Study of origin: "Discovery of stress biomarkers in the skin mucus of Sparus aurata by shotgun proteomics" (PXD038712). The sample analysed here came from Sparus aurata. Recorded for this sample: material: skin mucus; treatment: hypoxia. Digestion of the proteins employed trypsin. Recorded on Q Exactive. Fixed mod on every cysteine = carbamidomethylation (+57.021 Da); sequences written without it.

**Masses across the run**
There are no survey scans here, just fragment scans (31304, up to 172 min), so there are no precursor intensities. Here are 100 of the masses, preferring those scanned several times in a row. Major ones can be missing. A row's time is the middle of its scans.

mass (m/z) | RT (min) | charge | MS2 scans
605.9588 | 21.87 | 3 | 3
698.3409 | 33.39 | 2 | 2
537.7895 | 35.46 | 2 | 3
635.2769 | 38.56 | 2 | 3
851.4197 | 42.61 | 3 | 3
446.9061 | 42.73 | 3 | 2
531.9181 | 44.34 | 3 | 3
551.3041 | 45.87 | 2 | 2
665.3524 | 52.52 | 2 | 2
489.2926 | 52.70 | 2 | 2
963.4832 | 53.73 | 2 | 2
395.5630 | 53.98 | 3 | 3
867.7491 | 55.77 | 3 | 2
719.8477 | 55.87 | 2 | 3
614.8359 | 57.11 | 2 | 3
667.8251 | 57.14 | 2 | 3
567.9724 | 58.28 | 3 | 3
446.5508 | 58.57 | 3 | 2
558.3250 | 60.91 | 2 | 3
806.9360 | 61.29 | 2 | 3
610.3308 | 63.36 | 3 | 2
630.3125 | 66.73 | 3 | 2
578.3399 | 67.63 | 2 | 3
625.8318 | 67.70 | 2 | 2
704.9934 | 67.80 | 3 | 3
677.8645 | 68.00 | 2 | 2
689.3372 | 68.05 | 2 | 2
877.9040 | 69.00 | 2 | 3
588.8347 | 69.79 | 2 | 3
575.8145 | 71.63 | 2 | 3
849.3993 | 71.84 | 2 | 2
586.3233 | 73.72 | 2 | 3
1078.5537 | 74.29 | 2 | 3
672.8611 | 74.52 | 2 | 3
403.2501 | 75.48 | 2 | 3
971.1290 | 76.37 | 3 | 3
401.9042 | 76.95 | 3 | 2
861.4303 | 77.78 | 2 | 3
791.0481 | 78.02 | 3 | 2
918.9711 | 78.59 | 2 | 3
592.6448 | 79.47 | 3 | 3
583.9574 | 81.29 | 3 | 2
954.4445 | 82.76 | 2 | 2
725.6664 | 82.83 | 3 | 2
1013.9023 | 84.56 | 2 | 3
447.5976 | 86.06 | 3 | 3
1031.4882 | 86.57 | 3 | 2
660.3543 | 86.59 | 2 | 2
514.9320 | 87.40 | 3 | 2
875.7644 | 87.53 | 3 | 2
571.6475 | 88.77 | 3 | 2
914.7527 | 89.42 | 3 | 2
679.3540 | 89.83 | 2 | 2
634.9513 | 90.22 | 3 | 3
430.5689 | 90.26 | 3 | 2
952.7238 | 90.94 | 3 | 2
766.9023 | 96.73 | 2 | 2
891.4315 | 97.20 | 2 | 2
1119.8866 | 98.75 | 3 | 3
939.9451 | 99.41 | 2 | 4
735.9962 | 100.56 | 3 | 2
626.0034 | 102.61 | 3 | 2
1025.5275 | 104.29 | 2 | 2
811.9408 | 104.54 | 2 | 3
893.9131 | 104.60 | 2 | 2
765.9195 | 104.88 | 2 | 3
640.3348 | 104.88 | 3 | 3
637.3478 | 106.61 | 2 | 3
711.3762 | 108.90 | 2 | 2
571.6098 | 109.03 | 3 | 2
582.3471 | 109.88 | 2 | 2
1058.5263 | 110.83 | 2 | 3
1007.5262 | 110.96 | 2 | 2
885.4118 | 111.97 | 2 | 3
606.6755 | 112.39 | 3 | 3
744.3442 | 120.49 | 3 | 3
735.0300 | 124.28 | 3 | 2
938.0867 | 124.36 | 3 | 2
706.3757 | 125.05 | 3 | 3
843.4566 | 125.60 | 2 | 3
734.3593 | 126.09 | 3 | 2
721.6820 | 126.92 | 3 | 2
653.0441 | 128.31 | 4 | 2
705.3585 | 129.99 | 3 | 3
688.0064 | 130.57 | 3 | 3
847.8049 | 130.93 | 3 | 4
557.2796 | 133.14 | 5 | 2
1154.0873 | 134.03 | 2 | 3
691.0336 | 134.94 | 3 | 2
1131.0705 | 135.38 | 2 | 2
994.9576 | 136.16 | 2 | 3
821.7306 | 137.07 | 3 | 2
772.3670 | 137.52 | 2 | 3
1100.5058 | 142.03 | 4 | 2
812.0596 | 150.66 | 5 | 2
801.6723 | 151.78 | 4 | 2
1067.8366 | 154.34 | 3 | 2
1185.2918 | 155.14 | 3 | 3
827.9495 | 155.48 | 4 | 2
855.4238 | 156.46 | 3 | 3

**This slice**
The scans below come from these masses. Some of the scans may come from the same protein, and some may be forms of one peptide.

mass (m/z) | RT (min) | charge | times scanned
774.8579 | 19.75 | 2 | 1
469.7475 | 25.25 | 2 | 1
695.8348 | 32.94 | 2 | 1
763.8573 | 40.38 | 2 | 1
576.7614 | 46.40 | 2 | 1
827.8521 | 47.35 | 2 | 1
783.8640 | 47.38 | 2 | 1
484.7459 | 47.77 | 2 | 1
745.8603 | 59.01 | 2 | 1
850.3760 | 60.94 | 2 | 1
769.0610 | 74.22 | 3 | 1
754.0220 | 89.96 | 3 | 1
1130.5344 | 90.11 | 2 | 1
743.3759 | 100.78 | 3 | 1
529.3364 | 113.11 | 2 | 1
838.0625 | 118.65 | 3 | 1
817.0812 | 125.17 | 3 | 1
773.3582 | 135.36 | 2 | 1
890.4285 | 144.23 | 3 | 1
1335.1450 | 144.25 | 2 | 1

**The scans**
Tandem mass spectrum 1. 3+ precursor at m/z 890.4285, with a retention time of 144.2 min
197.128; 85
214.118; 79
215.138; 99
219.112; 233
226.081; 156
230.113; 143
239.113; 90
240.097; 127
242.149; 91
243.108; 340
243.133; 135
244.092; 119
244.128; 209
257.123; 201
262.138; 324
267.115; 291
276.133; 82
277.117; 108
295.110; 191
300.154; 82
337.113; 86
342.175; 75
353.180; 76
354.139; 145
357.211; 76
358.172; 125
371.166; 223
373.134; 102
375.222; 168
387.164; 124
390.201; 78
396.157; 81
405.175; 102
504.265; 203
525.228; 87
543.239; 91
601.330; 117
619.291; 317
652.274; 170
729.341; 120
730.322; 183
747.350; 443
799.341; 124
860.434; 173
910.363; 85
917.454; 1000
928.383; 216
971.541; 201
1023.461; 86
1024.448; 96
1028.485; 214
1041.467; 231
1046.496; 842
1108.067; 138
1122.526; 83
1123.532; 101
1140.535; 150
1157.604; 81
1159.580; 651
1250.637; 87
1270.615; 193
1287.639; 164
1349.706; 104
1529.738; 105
Suggested sequence: YMTQQFELVNQQLEGIQDEIDK
Confidence: high
Fragment ions:
internal VN: 214.118
internal EL-CO: 215.138
internal TQ: 230.113
internal QL: 242.149
internal NQ: 243.108
internal EL: 243.133
internal QD: 244.092
y2-H2O: 244.128
internal QQ: 257.123
y2: 262.138
a2: 267.115
internal QF: 276.133
internal FE: 277.117
b2: 295.110
internal LEG: 300.154
internal VNQ: 342.175
y3-H2O: 357.211
internal TQQ: 358.172
internal NQQ: 371.166
internal QDE: 373.134
y3: 375.222
internal QFE-H2O: 387.164
internal FEL: 390.201
b3: 396.157
internal QFE: 405.175
y4: 504.265
y5: 619.291
b5: 652.274
y6-H2O: 729.341
y6-NH3: 730.322
y6: 747.350
b6: 799.341
y7: 860.434
y8: 917.454
b7: 928.383
b8-H2O: 1023.461
b8-NH3: 1024.448
y9-H2O: 1028.485
b8: 1041.467
y9: 1046.496
b9-H2O: 1122.526
b9-H2O isotope: 1123.532
b9: 1140.535
y10: 1159.580
y11-NH3: 1270.615
y11: 1287.639
y13: 1529.738

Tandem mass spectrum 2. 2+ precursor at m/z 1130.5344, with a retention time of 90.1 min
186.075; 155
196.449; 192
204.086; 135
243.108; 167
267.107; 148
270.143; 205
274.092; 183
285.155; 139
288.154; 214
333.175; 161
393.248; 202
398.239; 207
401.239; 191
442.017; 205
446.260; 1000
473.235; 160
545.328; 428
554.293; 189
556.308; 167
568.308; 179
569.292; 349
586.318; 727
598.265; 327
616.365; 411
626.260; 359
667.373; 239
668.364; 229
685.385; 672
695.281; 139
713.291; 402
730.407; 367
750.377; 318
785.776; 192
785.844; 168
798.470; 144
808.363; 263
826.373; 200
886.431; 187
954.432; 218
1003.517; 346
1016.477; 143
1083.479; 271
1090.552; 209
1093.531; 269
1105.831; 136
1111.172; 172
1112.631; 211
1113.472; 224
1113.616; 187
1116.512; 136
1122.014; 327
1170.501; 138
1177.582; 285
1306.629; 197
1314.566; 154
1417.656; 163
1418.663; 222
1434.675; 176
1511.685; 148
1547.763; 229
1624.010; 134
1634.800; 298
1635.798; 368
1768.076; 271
Suggested sequence: LDMEHSLQESSGPVNQDFVK
Confidence: high
Fragment ions:
y3: 393.248
a5: 598.265
b5: 626.260
b6-H2O: 695.281
b6: 713.291
y6: 750.377
b7-H2O: 808.363
b7: 826.373
y16++: 886.431
b8: 954.432
y9: 1003.517
y18++: 1016.477
b9: 1083.479
y10: 1090.552
precursor-NH3++: 1122.014
b10: 1170.501
y11: 1177.582
y12: 1306.629
b12: 1314.566
y13-NH3: 1417.656
y13-NH3 isotope: 1418.663
y13: 1434.675
y14: 1547.763
y15: 1634.800
y15 isotope: 1635.798

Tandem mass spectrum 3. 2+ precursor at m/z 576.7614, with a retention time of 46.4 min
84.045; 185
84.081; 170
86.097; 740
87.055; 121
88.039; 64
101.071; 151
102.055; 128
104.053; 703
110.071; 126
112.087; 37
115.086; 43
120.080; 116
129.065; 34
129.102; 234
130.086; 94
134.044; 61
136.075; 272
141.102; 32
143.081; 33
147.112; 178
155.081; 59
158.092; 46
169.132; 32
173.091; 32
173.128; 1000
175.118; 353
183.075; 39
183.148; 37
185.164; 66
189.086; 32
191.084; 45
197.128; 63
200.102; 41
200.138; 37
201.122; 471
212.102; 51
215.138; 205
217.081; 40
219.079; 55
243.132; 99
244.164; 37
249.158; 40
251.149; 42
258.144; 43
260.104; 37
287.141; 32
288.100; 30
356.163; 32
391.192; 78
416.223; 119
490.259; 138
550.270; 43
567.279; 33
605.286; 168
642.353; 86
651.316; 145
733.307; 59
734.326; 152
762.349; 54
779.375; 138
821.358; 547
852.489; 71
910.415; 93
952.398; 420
Suggested sequence: SLMSEDVTDR
Confidence: high
Fragment ions:
imm(E-H2O): 84.045
imm(L/I): 86.097
imm(D): 88.039
imm(E): 102.055
imm(M): 104.053
imm(R-NH3): 112.087
y1-NH3: 158.092
a2: 173.128
y1: 175.118
internal SE-CO: 189.086
internal MS-CO: 191.084
b2: 201.122
internal SE: 217.081
internal MS: 219.079
y3: 391.192
y4: 490.259
y5: 605.286
y6: 734.326
y7: 821.358
y8: 952.398

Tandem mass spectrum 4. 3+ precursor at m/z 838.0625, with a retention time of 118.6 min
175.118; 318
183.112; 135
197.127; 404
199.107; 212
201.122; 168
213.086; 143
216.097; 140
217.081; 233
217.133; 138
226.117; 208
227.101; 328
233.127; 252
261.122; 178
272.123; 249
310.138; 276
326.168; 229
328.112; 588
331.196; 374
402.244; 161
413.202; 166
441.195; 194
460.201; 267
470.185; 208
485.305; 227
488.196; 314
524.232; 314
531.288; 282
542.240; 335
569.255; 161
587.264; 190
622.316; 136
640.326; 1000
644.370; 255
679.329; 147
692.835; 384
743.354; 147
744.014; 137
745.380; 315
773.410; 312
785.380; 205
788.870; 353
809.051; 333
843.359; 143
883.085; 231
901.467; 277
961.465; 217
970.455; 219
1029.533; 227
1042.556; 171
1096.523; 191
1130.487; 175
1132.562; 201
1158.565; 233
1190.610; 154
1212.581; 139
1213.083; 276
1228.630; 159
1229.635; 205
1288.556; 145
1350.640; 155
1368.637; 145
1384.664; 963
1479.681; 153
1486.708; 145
Suggested sequence: SEDGVVPDDLTPEEQQELENIR
Confidence: high
Fragment ions:
y1: 175.118
b2: 217.081
internal DGV: 272.123
internal PDD: 328.112
y3: 402.244
internal PDDL: 441.195
a5: 460.201
b5-H2O: 470.185
b5: 488.196
y4: 531.288
internal PDDLT: 542.240
b6-H2O: 569.255
b6: 587.264
y5: 644.370
y11++: 692.835
y12++: 743.354
y6: 773.410
y21+++: 809.051
y7: 901.467
y8: 1029.533
y9: 1158.565
y11: 1384.664

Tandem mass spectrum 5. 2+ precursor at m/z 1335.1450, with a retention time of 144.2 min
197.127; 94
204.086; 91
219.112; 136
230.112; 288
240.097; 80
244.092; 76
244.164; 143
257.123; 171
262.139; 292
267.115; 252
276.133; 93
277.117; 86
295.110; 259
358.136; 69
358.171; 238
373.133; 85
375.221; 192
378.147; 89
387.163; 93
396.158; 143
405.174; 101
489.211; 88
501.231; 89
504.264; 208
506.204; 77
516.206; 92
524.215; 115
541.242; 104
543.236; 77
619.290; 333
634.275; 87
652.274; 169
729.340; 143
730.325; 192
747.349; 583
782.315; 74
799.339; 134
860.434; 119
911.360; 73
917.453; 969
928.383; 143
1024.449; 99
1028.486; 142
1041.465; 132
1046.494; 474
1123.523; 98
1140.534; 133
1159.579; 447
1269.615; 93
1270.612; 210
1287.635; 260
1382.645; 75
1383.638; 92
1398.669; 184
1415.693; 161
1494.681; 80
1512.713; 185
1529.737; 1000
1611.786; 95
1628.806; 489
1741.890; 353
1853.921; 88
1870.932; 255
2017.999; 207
Same neutral mass as scan 1, in a different charge state and at about the same time. The peaks in common include scan 1's y5, y6, y7, y8, y9, y10, y11 and y13.
Suggested sequence: YMTQQFELVNQQLEGIQDEIDK
Confidence: high
Fragment ions:
internal TQ: 230.112
internal QD: 244.092
internal QQ: 257.123
y2: 262.139
a2: 267.115
internal QF: 276.133
internal FE: 277.117
b2: 295.110
internal TQQ: 358.171
internal QDE: 373.133
y3: 375.221
b3-H2O: 378.147
internal QFE-H2O: 387.163
b3: 396.158
internal QFE: 405.174
internal MTQQ: 489.211
y4: 504.264
b4-H2O: 506.204
b4: 524.215
y5: 619.290
b5: 652.274
y6-H2O: 729.340
y6-NH3: 730.325
y6: 747.349
b6-NH3: 782.315
b6: 799.339
y7: 860.434
b7-NH3: 911.360
y8: 917.453
b7: 928.383
b8-NH3: 1024.449
y9-H2O: 1028.486
b8: 1041.465
y9: 1046.494
b9: 1140.534
y10: 1159.579
y11-NH3: 1270.612
y11: 1287.635
b11: 1382.645
b11 isotope: 1383.638
y12-NH3: 1398.669
y12: 1415.693
y13-NH3: 1512.713
y13: 1529.737
y14-NH3: 1611.786
y14: 1628.806
y15: 1741.890
y16: 1870.932
y17: 2017.999

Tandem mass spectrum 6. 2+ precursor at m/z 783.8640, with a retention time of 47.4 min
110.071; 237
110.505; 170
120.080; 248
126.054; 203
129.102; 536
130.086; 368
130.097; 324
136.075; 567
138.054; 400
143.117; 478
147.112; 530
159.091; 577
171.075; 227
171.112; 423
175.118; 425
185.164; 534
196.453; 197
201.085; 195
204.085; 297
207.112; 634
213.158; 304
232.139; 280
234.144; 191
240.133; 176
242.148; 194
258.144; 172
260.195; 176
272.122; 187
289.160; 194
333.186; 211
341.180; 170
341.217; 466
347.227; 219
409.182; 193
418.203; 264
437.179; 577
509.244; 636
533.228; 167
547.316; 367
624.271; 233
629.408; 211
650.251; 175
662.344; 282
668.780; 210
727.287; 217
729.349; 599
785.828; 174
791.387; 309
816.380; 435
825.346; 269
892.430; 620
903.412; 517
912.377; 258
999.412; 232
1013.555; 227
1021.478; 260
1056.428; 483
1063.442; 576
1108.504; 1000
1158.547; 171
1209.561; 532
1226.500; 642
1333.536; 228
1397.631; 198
Suggested sequence: VLQYCSSPVDENR
Confidence: high
Fragment ions:
imm(Y): 136.075
y1: 175.118
a2: 185.164
b2: 213.158
internal SSP: 272.122
y2: 289.160
b3: 341.217
y3: 418.203
y4: 533.228
y11-H2O++: 668.780
y6: 729.349
y7: 816.380
y8: 903.412
y9: 1063.442
y10: 1226.500

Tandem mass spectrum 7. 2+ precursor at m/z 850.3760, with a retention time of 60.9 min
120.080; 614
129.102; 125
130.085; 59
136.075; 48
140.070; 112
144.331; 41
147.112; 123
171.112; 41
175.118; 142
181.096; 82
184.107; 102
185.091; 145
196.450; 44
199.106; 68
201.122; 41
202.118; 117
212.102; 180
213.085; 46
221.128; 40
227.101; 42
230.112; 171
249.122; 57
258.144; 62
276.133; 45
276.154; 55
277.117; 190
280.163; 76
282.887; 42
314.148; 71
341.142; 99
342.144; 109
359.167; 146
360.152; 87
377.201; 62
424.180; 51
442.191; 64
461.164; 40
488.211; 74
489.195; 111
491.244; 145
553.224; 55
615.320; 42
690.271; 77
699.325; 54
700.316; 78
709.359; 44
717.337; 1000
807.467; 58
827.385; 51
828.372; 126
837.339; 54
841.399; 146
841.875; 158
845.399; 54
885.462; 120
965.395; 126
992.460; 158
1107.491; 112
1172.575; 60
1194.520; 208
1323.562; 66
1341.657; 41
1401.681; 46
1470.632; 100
Suggested sequence: QTFESDFQPENTEK
Confidence: high
Fragment ions:
imm(F): 120.080
y1-H2O: 129.102
y1-NH3: 130.085
y1: 147.112
internal PE-CO: 199.106
a2: 202.118
b2-H2O: 212.102
b2-NH3: 213.085
internal TF-CO: 221.128
internal PE: 227.101
b2: 230.112
internal TF: 249.122
y2-H2O: 258.144
internal FQ: 276.133
y2: 276.154
internal FE: 277.117
internal PEN: 341.142
b3-H2O: 359.167
b3-NH3: 360.152
y3: 377.201
internal PENT: 442.191
b4-H2O: 488.211
b4-NH3: 489.195
y4: 491.244
b6-H2O: 690.271
y6-H2O: 699.325
y6-NH3: 700.316
y6: 717.337
y7-H2O: 827.385
y7-NH3: 828.372
b7-H2O: 837.339
y7: 845.399
b8-H2O: 965.395
y8: 992.460
y9: 1107.491
y10: 1194.520
y12: 1470.632

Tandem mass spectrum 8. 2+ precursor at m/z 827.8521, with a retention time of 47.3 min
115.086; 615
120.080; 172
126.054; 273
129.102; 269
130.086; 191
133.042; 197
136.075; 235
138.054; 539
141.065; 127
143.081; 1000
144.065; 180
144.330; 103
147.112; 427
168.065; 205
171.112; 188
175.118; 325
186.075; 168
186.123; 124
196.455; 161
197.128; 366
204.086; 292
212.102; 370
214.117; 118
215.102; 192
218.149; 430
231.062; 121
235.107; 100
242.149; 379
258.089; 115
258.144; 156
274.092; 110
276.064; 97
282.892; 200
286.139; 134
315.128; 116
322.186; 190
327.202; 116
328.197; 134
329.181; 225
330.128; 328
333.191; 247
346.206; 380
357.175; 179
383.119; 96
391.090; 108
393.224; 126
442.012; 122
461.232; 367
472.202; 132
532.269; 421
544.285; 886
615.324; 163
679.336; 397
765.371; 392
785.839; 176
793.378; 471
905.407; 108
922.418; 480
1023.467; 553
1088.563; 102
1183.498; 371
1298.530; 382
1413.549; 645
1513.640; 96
Suggested sequence: AAVDDCTENFADQAK
Confidence: high
Fragment ions:
a2: 115.086
imm(F): 120.080
y1-H2O: 129.102
y1-NH3: 130.086
imm(C(cam)): 133.042
b2: 143.081
y1: 147.112
internal AV: 171.112
internal VD: 215.102
y2: 218.149
internal DD: 231.062
b3: 242.149
internal DC: 276.064
internal AVD: 286.139
internal ADQ: 315.128
y3-H2O: 328.197
y3-NH3: 329.181
internal VDD: 330.128
y3: 346.206
b4: 357.175
internal DDC: 391.090
y4: 461.232
b5: 472.202
y5: 532.269
y6: 679.336
y7: 793.378
y8: 922.418
y9: 1023.467
y10: 1183.498
y11: 1298.530
y12: 1413.549

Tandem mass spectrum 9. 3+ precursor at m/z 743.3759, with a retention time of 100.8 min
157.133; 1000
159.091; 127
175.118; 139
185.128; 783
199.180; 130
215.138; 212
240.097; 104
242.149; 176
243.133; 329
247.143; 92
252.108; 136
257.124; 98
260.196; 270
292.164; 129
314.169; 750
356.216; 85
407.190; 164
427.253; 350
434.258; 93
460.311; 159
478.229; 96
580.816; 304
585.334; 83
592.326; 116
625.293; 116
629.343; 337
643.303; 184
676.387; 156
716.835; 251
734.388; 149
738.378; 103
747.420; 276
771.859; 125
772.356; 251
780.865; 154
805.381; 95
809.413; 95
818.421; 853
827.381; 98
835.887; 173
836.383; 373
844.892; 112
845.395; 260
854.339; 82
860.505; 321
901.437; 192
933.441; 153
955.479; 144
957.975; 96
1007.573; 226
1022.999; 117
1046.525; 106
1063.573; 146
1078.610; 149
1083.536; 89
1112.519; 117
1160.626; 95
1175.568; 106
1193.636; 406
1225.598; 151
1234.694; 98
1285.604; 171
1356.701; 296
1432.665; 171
Suggested sequence: AIELLQQFSDQHPESASSIK
Confidence: high
Fragment ions:
a2: 157.133
b2: 185.128
internal IE-CO: 215.138
internal LQ: 242.149
internal IE: 243.133
internal QQ: 257.124
y2: 260.196
b3: 314.169
internal IEL: 356.216
b4: 427.253
y4: 434.258
y6: 592.326
y12++: 643.303
y13++: 716.835
y14-H2O++: 771.859
y14-NH3++: 772.356
y14++: 780.865
y8: 818.421
y15-H2O++: 835.887
y15-NH3++: 836.383
y15++: 844.892
y16++: 901.437
y9: 955.479
y17++: 957.975
y10: 1083.536
y12: 1285.604
y13: 1432.665
Probable co-eluting peptide: KYDAFLASESLIK (2+, m/z 742.90): b2 292.164, b3 407.190, y4 460.311, b4 478.229, b5 625.293, y6 676.387, b6 738.378, y7 747.420, b7 809.413, y8 860.505, y9 1007.573, y10 1078.610, b10 1112.519, y11 1193.636, b11 1225.598, y12 1356.701

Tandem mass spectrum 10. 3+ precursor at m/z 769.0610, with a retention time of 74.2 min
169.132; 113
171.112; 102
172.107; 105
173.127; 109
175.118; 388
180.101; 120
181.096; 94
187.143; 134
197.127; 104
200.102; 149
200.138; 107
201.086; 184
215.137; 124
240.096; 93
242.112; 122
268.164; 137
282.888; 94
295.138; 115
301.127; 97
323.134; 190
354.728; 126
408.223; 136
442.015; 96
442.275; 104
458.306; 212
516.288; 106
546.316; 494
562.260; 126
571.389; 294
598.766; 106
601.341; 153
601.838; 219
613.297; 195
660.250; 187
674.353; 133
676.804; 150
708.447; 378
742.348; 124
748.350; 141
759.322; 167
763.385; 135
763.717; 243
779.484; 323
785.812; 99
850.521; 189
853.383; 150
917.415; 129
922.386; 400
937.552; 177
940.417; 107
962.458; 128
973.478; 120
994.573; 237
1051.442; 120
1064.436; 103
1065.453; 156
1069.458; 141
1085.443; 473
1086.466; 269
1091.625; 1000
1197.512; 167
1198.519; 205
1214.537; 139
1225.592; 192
Suggested sequence: QAIEHYQSEQPGSAAHLALVR
Confidence: high
Fragment ions:
a2: 172.107
y1: 175.118
b2: 200.102
internal PGS: 242.112
internal HY: 301.127
y6++: 354.728
y4: 458.306
y11++: 546.316
b5-NH3: 562.260
y5: 571.389
b10-H2O++: 598.766
y12-H2O++: 601.341
y12-NH3++: 601.838
y6: 708.447
b6: 742.348
precursor-NH3+++: 763.385
precursor-NH3+++ isotope: 763.717
y7: 779.484
y8: 850.521
b7-NH3: 853.383
y9: 937.552
b8-NH3: 940.417
y10: 994.573
b9-NH3: 1069.458
y11: 1091.625
b10-NH3: 1197.512
b10-NH3 isotope: 1198.519
b10: 1214.537

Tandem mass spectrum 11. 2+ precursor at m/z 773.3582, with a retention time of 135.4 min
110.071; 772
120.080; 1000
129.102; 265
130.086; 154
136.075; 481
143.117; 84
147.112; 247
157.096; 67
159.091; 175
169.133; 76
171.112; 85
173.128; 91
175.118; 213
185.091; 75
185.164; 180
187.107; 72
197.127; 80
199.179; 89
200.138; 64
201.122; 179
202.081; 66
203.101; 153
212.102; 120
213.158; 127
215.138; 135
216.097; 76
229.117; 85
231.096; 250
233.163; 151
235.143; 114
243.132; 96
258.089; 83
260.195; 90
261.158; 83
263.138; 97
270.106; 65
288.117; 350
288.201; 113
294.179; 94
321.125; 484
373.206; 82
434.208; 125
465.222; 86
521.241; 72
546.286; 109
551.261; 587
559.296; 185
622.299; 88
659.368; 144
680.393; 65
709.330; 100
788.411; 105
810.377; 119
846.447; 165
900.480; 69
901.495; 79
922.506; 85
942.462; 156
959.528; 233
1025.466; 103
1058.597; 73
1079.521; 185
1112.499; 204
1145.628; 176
Suggested sequence: (+42.01)-MFISSQTSAPCFK
Confidence: high
Fragment ions:
imm(F): 120.080
y1-H2O: 129.102
y1-NH3: 130.086
y1: 147.112
y2: 294.179
b2: 321.125
b3: 434.208
b4: 521.241
y4: 551.261
y5: 622.299
y6: 709.330
y7: 810.377
y9: 1025.466
y10: 1112.499
Probable co-eluting peptide: TEGLSVLNQAMAAIK (2+, m/z 773.42): b2 231.096, y2 260.195, b3 288.117, y8 846.447, y9 959.528, y10 1058.597, y11 1145.628

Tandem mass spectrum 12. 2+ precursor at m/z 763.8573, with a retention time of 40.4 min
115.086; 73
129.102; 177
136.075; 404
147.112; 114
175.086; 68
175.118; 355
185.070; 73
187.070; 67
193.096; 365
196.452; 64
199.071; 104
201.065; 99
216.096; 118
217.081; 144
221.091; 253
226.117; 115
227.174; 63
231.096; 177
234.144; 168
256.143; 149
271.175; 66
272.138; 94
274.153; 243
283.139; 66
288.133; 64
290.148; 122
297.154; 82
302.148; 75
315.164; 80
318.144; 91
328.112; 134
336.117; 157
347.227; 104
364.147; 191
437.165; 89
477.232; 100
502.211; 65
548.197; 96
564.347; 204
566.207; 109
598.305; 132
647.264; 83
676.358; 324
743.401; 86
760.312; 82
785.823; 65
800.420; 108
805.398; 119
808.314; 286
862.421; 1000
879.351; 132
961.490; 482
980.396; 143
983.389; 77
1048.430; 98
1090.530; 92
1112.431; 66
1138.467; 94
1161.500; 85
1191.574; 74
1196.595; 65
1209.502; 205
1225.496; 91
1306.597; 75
Suggested sequence: GYDTEVGEGGSQLSK
Confidence: fairly high
Fragment ions:
y1-H2O: 129.102
imm(Y): 136.075
y1: 147.112
internal GE: 187.070
a2: 193.096
internal DT-H2O: 199.071
internal SQ: 216.096
internal DT: 217.081
b2: 221.091
internal TE: 231.096
y2: 234.144
b3: 336.117
y3: 347.227
b4: 437.165
b5-H2O: 548.197
b5: 566.207
b6-H2O: 647.264
y7: 676.358
y8: 805.398
y9: 862.421
y10: 961.490
y11: 1090.530
y12: 1191.574
y13: 1306.597

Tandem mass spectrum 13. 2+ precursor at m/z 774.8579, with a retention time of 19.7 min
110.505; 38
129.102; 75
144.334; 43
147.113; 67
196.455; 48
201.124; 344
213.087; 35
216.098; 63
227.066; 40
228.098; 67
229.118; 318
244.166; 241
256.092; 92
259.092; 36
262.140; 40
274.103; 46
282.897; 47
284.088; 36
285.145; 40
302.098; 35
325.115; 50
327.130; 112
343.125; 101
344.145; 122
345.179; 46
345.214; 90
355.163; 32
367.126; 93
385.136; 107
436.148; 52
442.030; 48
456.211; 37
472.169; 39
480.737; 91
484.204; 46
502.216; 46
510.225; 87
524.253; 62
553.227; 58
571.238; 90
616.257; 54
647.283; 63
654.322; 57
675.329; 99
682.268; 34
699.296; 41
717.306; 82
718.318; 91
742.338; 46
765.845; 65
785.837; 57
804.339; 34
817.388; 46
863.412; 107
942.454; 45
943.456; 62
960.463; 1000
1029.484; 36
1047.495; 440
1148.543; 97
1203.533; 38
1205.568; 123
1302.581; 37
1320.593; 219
Suggested sequence: VEDGTSPSTSNETPK
Confidence: high
Fragment ions:
y1-H2O: 129.102
y1: 147.113
a2: 201.124
b2: 229.118
y2: 244.166
internal DGT-H2O: 256.092
internal DGT: 274.103
internal EDG-H2O: 284.088
internal EDG: 302.098
b3: 344.145
y3: 345.214
y9++: 480.737
b5-H2O: 484.204
b5: 502.216
y10++: 524.253
b6-H2O: 571.238
internal PSTSNE: 616.257
y6: 675.329
precursor-H2O++: 765.845
y8: 863.412
y9-H2O: 942.454
y9: 960.463
y10-H2O: 1029.484
y10: 1047.495
y11: 1148.543
y12: 1205.568
y13-H2O: 1302.581
y13: 1320.593
Probable co-eluting peptide: GGTEEEQVAHTM(+15.99)DK (2+, m/z 774.34): b3 216.098, y2 262.140, y4 510.225, y5 647.283, y6 718.318, y7 817.388, y10 1203.533

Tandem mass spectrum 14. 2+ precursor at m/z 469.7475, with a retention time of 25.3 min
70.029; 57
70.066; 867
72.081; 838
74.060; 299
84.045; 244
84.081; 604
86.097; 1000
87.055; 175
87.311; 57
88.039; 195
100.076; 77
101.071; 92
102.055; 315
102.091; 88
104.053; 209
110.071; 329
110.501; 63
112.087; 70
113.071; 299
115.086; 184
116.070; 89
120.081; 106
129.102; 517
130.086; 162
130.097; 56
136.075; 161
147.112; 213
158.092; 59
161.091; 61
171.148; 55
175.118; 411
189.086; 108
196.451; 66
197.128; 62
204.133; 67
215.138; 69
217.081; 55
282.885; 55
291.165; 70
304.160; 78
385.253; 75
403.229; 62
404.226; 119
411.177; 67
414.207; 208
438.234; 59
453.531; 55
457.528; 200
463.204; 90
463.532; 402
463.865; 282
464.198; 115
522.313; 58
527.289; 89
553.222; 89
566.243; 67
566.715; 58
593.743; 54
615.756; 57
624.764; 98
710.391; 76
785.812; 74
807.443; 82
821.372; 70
Suggested sequence: unidentified

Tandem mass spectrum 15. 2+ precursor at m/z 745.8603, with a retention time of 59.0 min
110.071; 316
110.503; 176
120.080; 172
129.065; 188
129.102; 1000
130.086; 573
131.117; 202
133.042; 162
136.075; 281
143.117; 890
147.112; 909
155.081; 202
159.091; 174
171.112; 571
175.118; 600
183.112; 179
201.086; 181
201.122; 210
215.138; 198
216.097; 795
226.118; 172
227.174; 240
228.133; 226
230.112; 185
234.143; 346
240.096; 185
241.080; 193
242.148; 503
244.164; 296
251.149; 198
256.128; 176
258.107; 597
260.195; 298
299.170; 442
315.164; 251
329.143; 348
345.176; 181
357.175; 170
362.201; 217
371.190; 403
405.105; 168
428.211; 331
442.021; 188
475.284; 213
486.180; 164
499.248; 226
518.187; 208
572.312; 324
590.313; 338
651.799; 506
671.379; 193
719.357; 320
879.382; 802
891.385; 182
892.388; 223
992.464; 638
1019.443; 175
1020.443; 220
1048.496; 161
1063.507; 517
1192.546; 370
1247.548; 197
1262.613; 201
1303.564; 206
Suggested sequence: AVQEALCEDLQSK
Confidence: high
Fragment ions:
y1-H2O: 129.102
y1-NH3: 130.086
imm(C(cam)): 133.042
a2: 143.117
y1: 147.112
b2: 171.112
internal EA: 201.086
internal QS: 216.097
internal VQ: 228.133
internal QE-CO: 230.112
y2: 234.143
internal QE-H2O: 240.096
internal LQ: 242.148
internal QE: 258.107
b3: 299.170
internal QEA: 329.143
y3-NH3: 345.176
internal VQE: 357.175
y3: 362.201
internal CED: 405.105
b4: 428.211
y4: 475.284
b5: 499.248
internal LCED: 518.187
y5: 590.313
y11-H2O++: 651.799
y6: 719.357
y7: 879.382
y8: 992.464
y9: 1063.507
y10: 1192.546

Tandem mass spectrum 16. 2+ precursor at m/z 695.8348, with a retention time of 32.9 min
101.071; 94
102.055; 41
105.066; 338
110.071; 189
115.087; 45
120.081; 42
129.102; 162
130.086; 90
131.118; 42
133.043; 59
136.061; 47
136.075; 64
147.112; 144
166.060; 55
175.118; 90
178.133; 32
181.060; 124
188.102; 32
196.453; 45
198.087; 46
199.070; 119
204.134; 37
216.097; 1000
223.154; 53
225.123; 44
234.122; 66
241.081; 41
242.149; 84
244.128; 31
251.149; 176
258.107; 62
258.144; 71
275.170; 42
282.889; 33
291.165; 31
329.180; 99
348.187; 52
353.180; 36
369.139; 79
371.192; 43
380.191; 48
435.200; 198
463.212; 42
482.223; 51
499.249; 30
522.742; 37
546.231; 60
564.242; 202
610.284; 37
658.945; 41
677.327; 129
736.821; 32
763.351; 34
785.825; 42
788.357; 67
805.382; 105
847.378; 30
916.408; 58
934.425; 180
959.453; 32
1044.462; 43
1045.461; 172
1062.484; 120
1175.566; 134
Suggested sequence: SQIQEQIECQK
Confidence: high
Fragment ions:
imm(Q): 101.071
imm(E): 102.055
y1-H2O: 129.102
y1-NH3: 130.086
imm(C(cam)): 133.043
y1: 147.112
a2: 188.102
b2-H2O: 198.087
b2-NH3: 199.070
b2: 216.097
internal QI: 242.149
internal QE: 258.107
y2-NH3: 258.144
y2: 275.170
b3: 329.180
internal IQE-H2O: 353.180
internal IQE: 371.192
y3: 435.200
internal QIQE: 499.249
y8-H2O++: 522.742
y4-H2O: 546.231
y4: 564.242
y5: 677.327
y6-NH3: 788.357
y6: 805.382
y7-H2O: 916.408
y7: 934.425
y8-NH3: 1045.461
y8: 1062.484
y9: 1175.566

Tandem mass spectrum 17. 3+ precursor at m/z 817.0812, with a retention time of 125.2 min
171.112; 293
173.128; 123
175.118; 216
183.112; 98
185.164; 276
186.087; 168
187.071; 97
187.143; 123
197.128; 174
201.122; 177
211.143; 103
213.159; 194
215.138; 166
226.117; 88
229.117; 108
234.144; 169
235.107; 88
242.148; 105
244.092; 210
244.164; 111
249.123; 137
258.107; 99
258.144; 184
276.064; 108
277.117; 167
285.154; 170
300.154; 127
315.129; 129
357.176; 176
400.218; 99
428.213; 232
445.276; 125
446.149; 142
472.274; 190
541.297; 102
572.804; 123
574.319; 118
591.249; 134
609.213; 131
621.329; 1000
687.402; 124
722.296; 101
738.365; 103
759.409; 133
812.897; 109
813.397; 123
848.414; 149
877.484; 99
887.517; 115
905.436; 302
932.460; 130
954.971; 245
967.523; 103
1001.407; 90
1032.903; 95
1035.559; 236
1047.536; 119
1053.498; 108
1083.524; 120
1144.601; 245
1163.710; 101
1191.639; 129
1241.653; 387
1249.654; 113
Suggested sequence: LGADALVNAANEDLDHGGGVAAALSK
Confidence: fairly high
Fragment ions:
b2: 171.112
y4-NH3++: 201.122
y2: 234.144
b3: 242.148
internal GAD: 244.092
internal ADA: 258.107
internal VNA: 285.154
internal DAL: 300.154
internal ANE: 315.129
b4: 357.176
a5: 400.218
b5: 428.213
y5-NH3: 472.274
b6: 541.297
y17++: 812.897
y17++ isotope: 813.397
y18++: 848.414
y19++: 905.436
y20++: 954.971
y11: 967.523

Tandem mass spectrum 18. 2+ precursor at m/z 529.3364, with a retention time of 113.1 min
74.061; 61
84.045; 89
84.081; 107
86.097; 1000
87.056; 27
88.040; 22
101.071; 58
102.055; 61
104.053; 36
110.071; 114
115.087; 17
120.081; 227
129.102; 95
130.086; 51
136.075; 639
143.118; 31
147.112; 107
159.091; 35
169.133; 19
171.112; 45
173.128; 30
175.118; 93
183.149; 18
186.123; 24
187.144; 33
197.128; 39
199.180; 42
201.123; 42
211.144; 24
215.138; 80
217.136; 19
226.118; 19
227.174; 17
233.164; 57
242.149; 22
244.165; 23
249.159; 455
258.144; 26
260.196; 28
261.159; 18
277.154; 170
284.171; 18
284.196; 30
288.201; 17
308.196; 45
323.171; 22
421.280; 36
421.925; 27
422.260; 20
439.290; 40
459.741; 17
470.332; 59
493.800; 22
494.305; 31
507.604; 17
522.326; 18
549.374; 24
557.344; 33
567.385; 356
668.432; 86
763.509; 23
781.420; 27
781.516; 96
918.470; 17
Suggested sequence: YLLTPPLLK
Confidence: high
Fragment ions:
imm(T): 74.061
imm(K-NH3): 84.081
imm(L/I): 86.097
y1-H2O: 129.102
y1-NH3: 130.086
imm(Y): 136.075
y1: 147.112
internal PL-CO: 183.149
internal LT-CO: 187.144
internal LT-H2O: 197.128
internal LL-CO: 199.180
internal PL: 211.144
internal LT: 215.138
internal LL: 227.174
a2: 249.159
y2: 260.196
b2: 277.154
y5++: 284.196
internal PPL: 308.196
internal PPLL: 421.280
y8-NH3++: 439.290
y4: 470.332
y5: 567.385
y6: 668.432
y7-H2O: 763.509
y7: 781.516

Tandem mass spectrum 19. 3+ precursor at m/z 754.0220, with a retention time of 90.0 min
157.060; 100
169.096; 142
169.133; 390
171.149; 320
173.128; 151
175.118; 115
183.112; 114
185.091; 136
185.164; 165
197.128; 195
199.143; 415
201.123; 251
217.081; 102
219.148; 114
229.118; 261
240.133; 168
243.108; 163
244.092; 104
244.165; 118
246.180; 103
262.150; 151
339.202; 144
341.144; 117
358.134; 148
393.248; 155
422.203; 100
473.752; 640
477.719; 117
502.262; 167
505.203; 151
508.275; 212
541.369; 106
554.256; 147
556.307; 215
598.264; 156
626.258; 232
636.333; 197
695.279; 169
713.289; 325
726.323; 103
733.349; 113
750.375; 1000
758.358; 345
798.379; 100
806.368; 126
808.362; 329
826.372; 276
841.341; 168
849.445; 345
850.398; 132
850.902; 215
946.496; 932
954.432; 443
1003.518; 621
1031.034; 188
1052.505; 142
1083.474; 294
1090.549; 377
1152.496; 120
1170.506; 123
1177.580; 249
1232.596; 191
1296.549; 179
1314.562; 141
Same neutral mass as scan 2, in a different charge state and at about the same time. Recurring here: that scan's b9, b10, b12, y3, y6, y9, y10 and y11.
Suggested sequence: LDMEHSLQESSGPVNQDFVK
Confidence: high
Fragment ions:
y3++: 197.128
a2: 201.123
internal ES: 217.081
b2: 229.118
internal NQ: 243.108
internal QD: 244.092
y2: 246.180
internal NQD: 358.134
y3: 393.248
y8++: 473.752
b8++: 477.719
y9++: 502.262
internal NQDF: 505.203
y4: 508.275
internal PVNQD: 554.256
a5: 598.264
b5: 626.258
y5: 636.333
b6-H2O: 695.279
b6: 713.289
y6-NH3: 733.349
y6: 750.375
a7: 798.379
b7-H2O: 808.362
b7: 826.372
y7: 849.445
y8: 946.496
b8: 954.432
y9: 1003.518
b9: 1083.474
y10: 1090.549
b10-H2O: 1152.496
b10: 1170.506
y11: 1177.580
b12-H2O: 1296.549
b12: 1314.562

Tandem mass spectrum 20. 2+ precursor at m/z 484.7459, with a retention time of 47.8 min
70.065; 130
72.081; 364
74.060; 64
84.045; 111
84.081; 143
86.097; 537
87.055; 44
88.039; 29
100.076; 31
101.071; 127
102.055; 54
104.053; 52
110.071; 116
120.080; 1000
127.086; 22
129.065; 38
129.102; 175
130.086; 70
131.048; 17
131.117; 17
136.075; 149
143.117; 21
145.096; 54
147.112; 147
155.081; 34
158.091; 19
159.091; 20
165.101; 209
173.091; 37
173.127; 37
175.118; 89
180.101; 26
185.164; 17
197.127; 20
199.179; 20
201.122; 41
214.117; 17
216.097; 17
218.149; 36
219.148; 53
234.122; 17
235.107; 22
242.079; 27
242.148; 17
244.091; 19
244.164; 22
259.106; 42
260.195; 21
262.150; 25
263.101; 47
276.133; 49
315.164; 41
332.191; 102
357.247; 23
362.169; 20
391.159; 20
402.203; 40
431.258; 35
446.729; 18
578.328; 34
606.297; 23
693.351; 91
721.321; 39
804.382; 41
Suggested sequence: FQDFVNAK
Confidence: high
Fragment ions:
imm(V): 72.081
imm(Q-NH3): 84.045
imm(K-NH3): 84.081
imm(N): 87.055
imm(D): 88.039
imm(Q): 101.071
imm(F): 120.080
y1-H2O: 129.102
y1-NH3: 130.086
y1: 147.112
y2-NH3: 201.122
internal VN: 214.117
internal QD-CO: 216.097
y2: 218.149
internal DF-CO: 235.107
internal QD: 244.091
b2-NH3: 259.106
internal DF: 263.101
b2: 276.133
y3-NH3: 315.164
y3: 332.191
internal DFV: 362.169
b3: 391.159
y7-H2O++: 402.203
y4: 431.258
y5: 578.328
y6: 693.351
y7-NH3: 804.382

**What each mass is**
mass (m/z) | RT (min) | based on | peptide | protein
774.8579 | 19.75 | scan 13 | VEDGTSPSTSNETPK | marcksa
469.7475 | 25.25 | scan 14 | unlabelled | -
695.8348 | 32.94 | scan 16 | SQIQEQIECQK | rpz5
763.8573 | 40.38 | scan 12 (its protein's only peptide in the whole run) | GYDTEVGEGGSQLSK | Transporter associated with antigen processing, subunit type a (A0A671XDY5) (rests on one peptide)
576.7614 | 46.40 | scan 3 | SLMSEDVTDR | ST14 transmembrane serine protease matriptase b (A0A671U7J8)
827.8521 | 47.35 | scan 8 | AAVDDCTENFADQAK | rpz5
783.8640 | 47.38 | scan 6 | VLQYCSSPVDENR | DOCK8
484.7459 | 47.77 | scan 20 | FQDFVNAK | rpz5
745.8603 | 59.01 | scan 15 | AVQEALCEDLQSK | Poly [ADP-ribose] polymerase (A0A671UH22)
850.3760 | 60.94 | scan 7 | QTFESDFQPENTEK | DOCK8
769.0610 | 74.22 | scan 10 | QAIEHYQSEQPGSAAHLALVR | SRP72
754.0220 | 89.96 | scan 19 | LDMEHSLQESSGPVNQDFVK | rpz5
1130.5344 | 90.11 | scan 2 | LDMEHSLQESSGPVNQDFVK | rpz5
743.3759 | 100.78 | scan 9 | AIELLQQFSDQHPESASSIK | SRP72
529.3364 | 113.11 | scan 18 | YLLTPPLLK | PSMG2
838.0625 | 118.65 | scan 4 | SEDGVVPDDLTPEEQQELENIR | CYTH1
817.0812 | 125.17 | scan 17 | LGADALVNAANEDLDHGGGVAAALSK | Poly [ADP-ribose] polymerase (A0A671UH22)
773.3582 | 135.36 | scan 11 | (+42.01)-MFISSQTSAPCFK | PSMG2
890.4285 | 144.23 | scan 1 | YMTQQFELVNQQLEGIQDEIDK | rpz5
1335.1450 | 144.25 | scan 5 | YMTQQFELVNQQLEGIQDEIDK | rpz5

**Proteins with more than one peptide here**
- Scans 1, 2, 5, 8, 16, 19 and 20: 5 peptides of Rapunzel 5 (rpz5, A0A671W2N1). These scans cover residues 61-82, 110-117, 223-257 and 327-337 of its 393 residues.
- Scans 6 and 7: 2 peptides of Dedicator of cytokinesis 8 (DOCK8, A0A671TUV6). These scans cover residues 129-142 and 1471-1483 of its 2040 residues.
- Scans 9 and 10: 2 peptides of Signal recognition particle subunit SRP72 (SRP72, A0A671UWD8). These scans cover residues 353-372 and 427-447 of its 668 residues.
- Scans 11 and 18: 2 peptides of Proteasome assembly chaperone 2 (PSMG2, A0A671TPV9). These scans cover residues 1-13 and 141-149 of its 262 residues.
- Scans 15 and 17: 2 peptides of Poly [ADP-ribose] polymerase (A0A671UH22). These scans cover residues 147-172 and 429-441 of its 697 residues.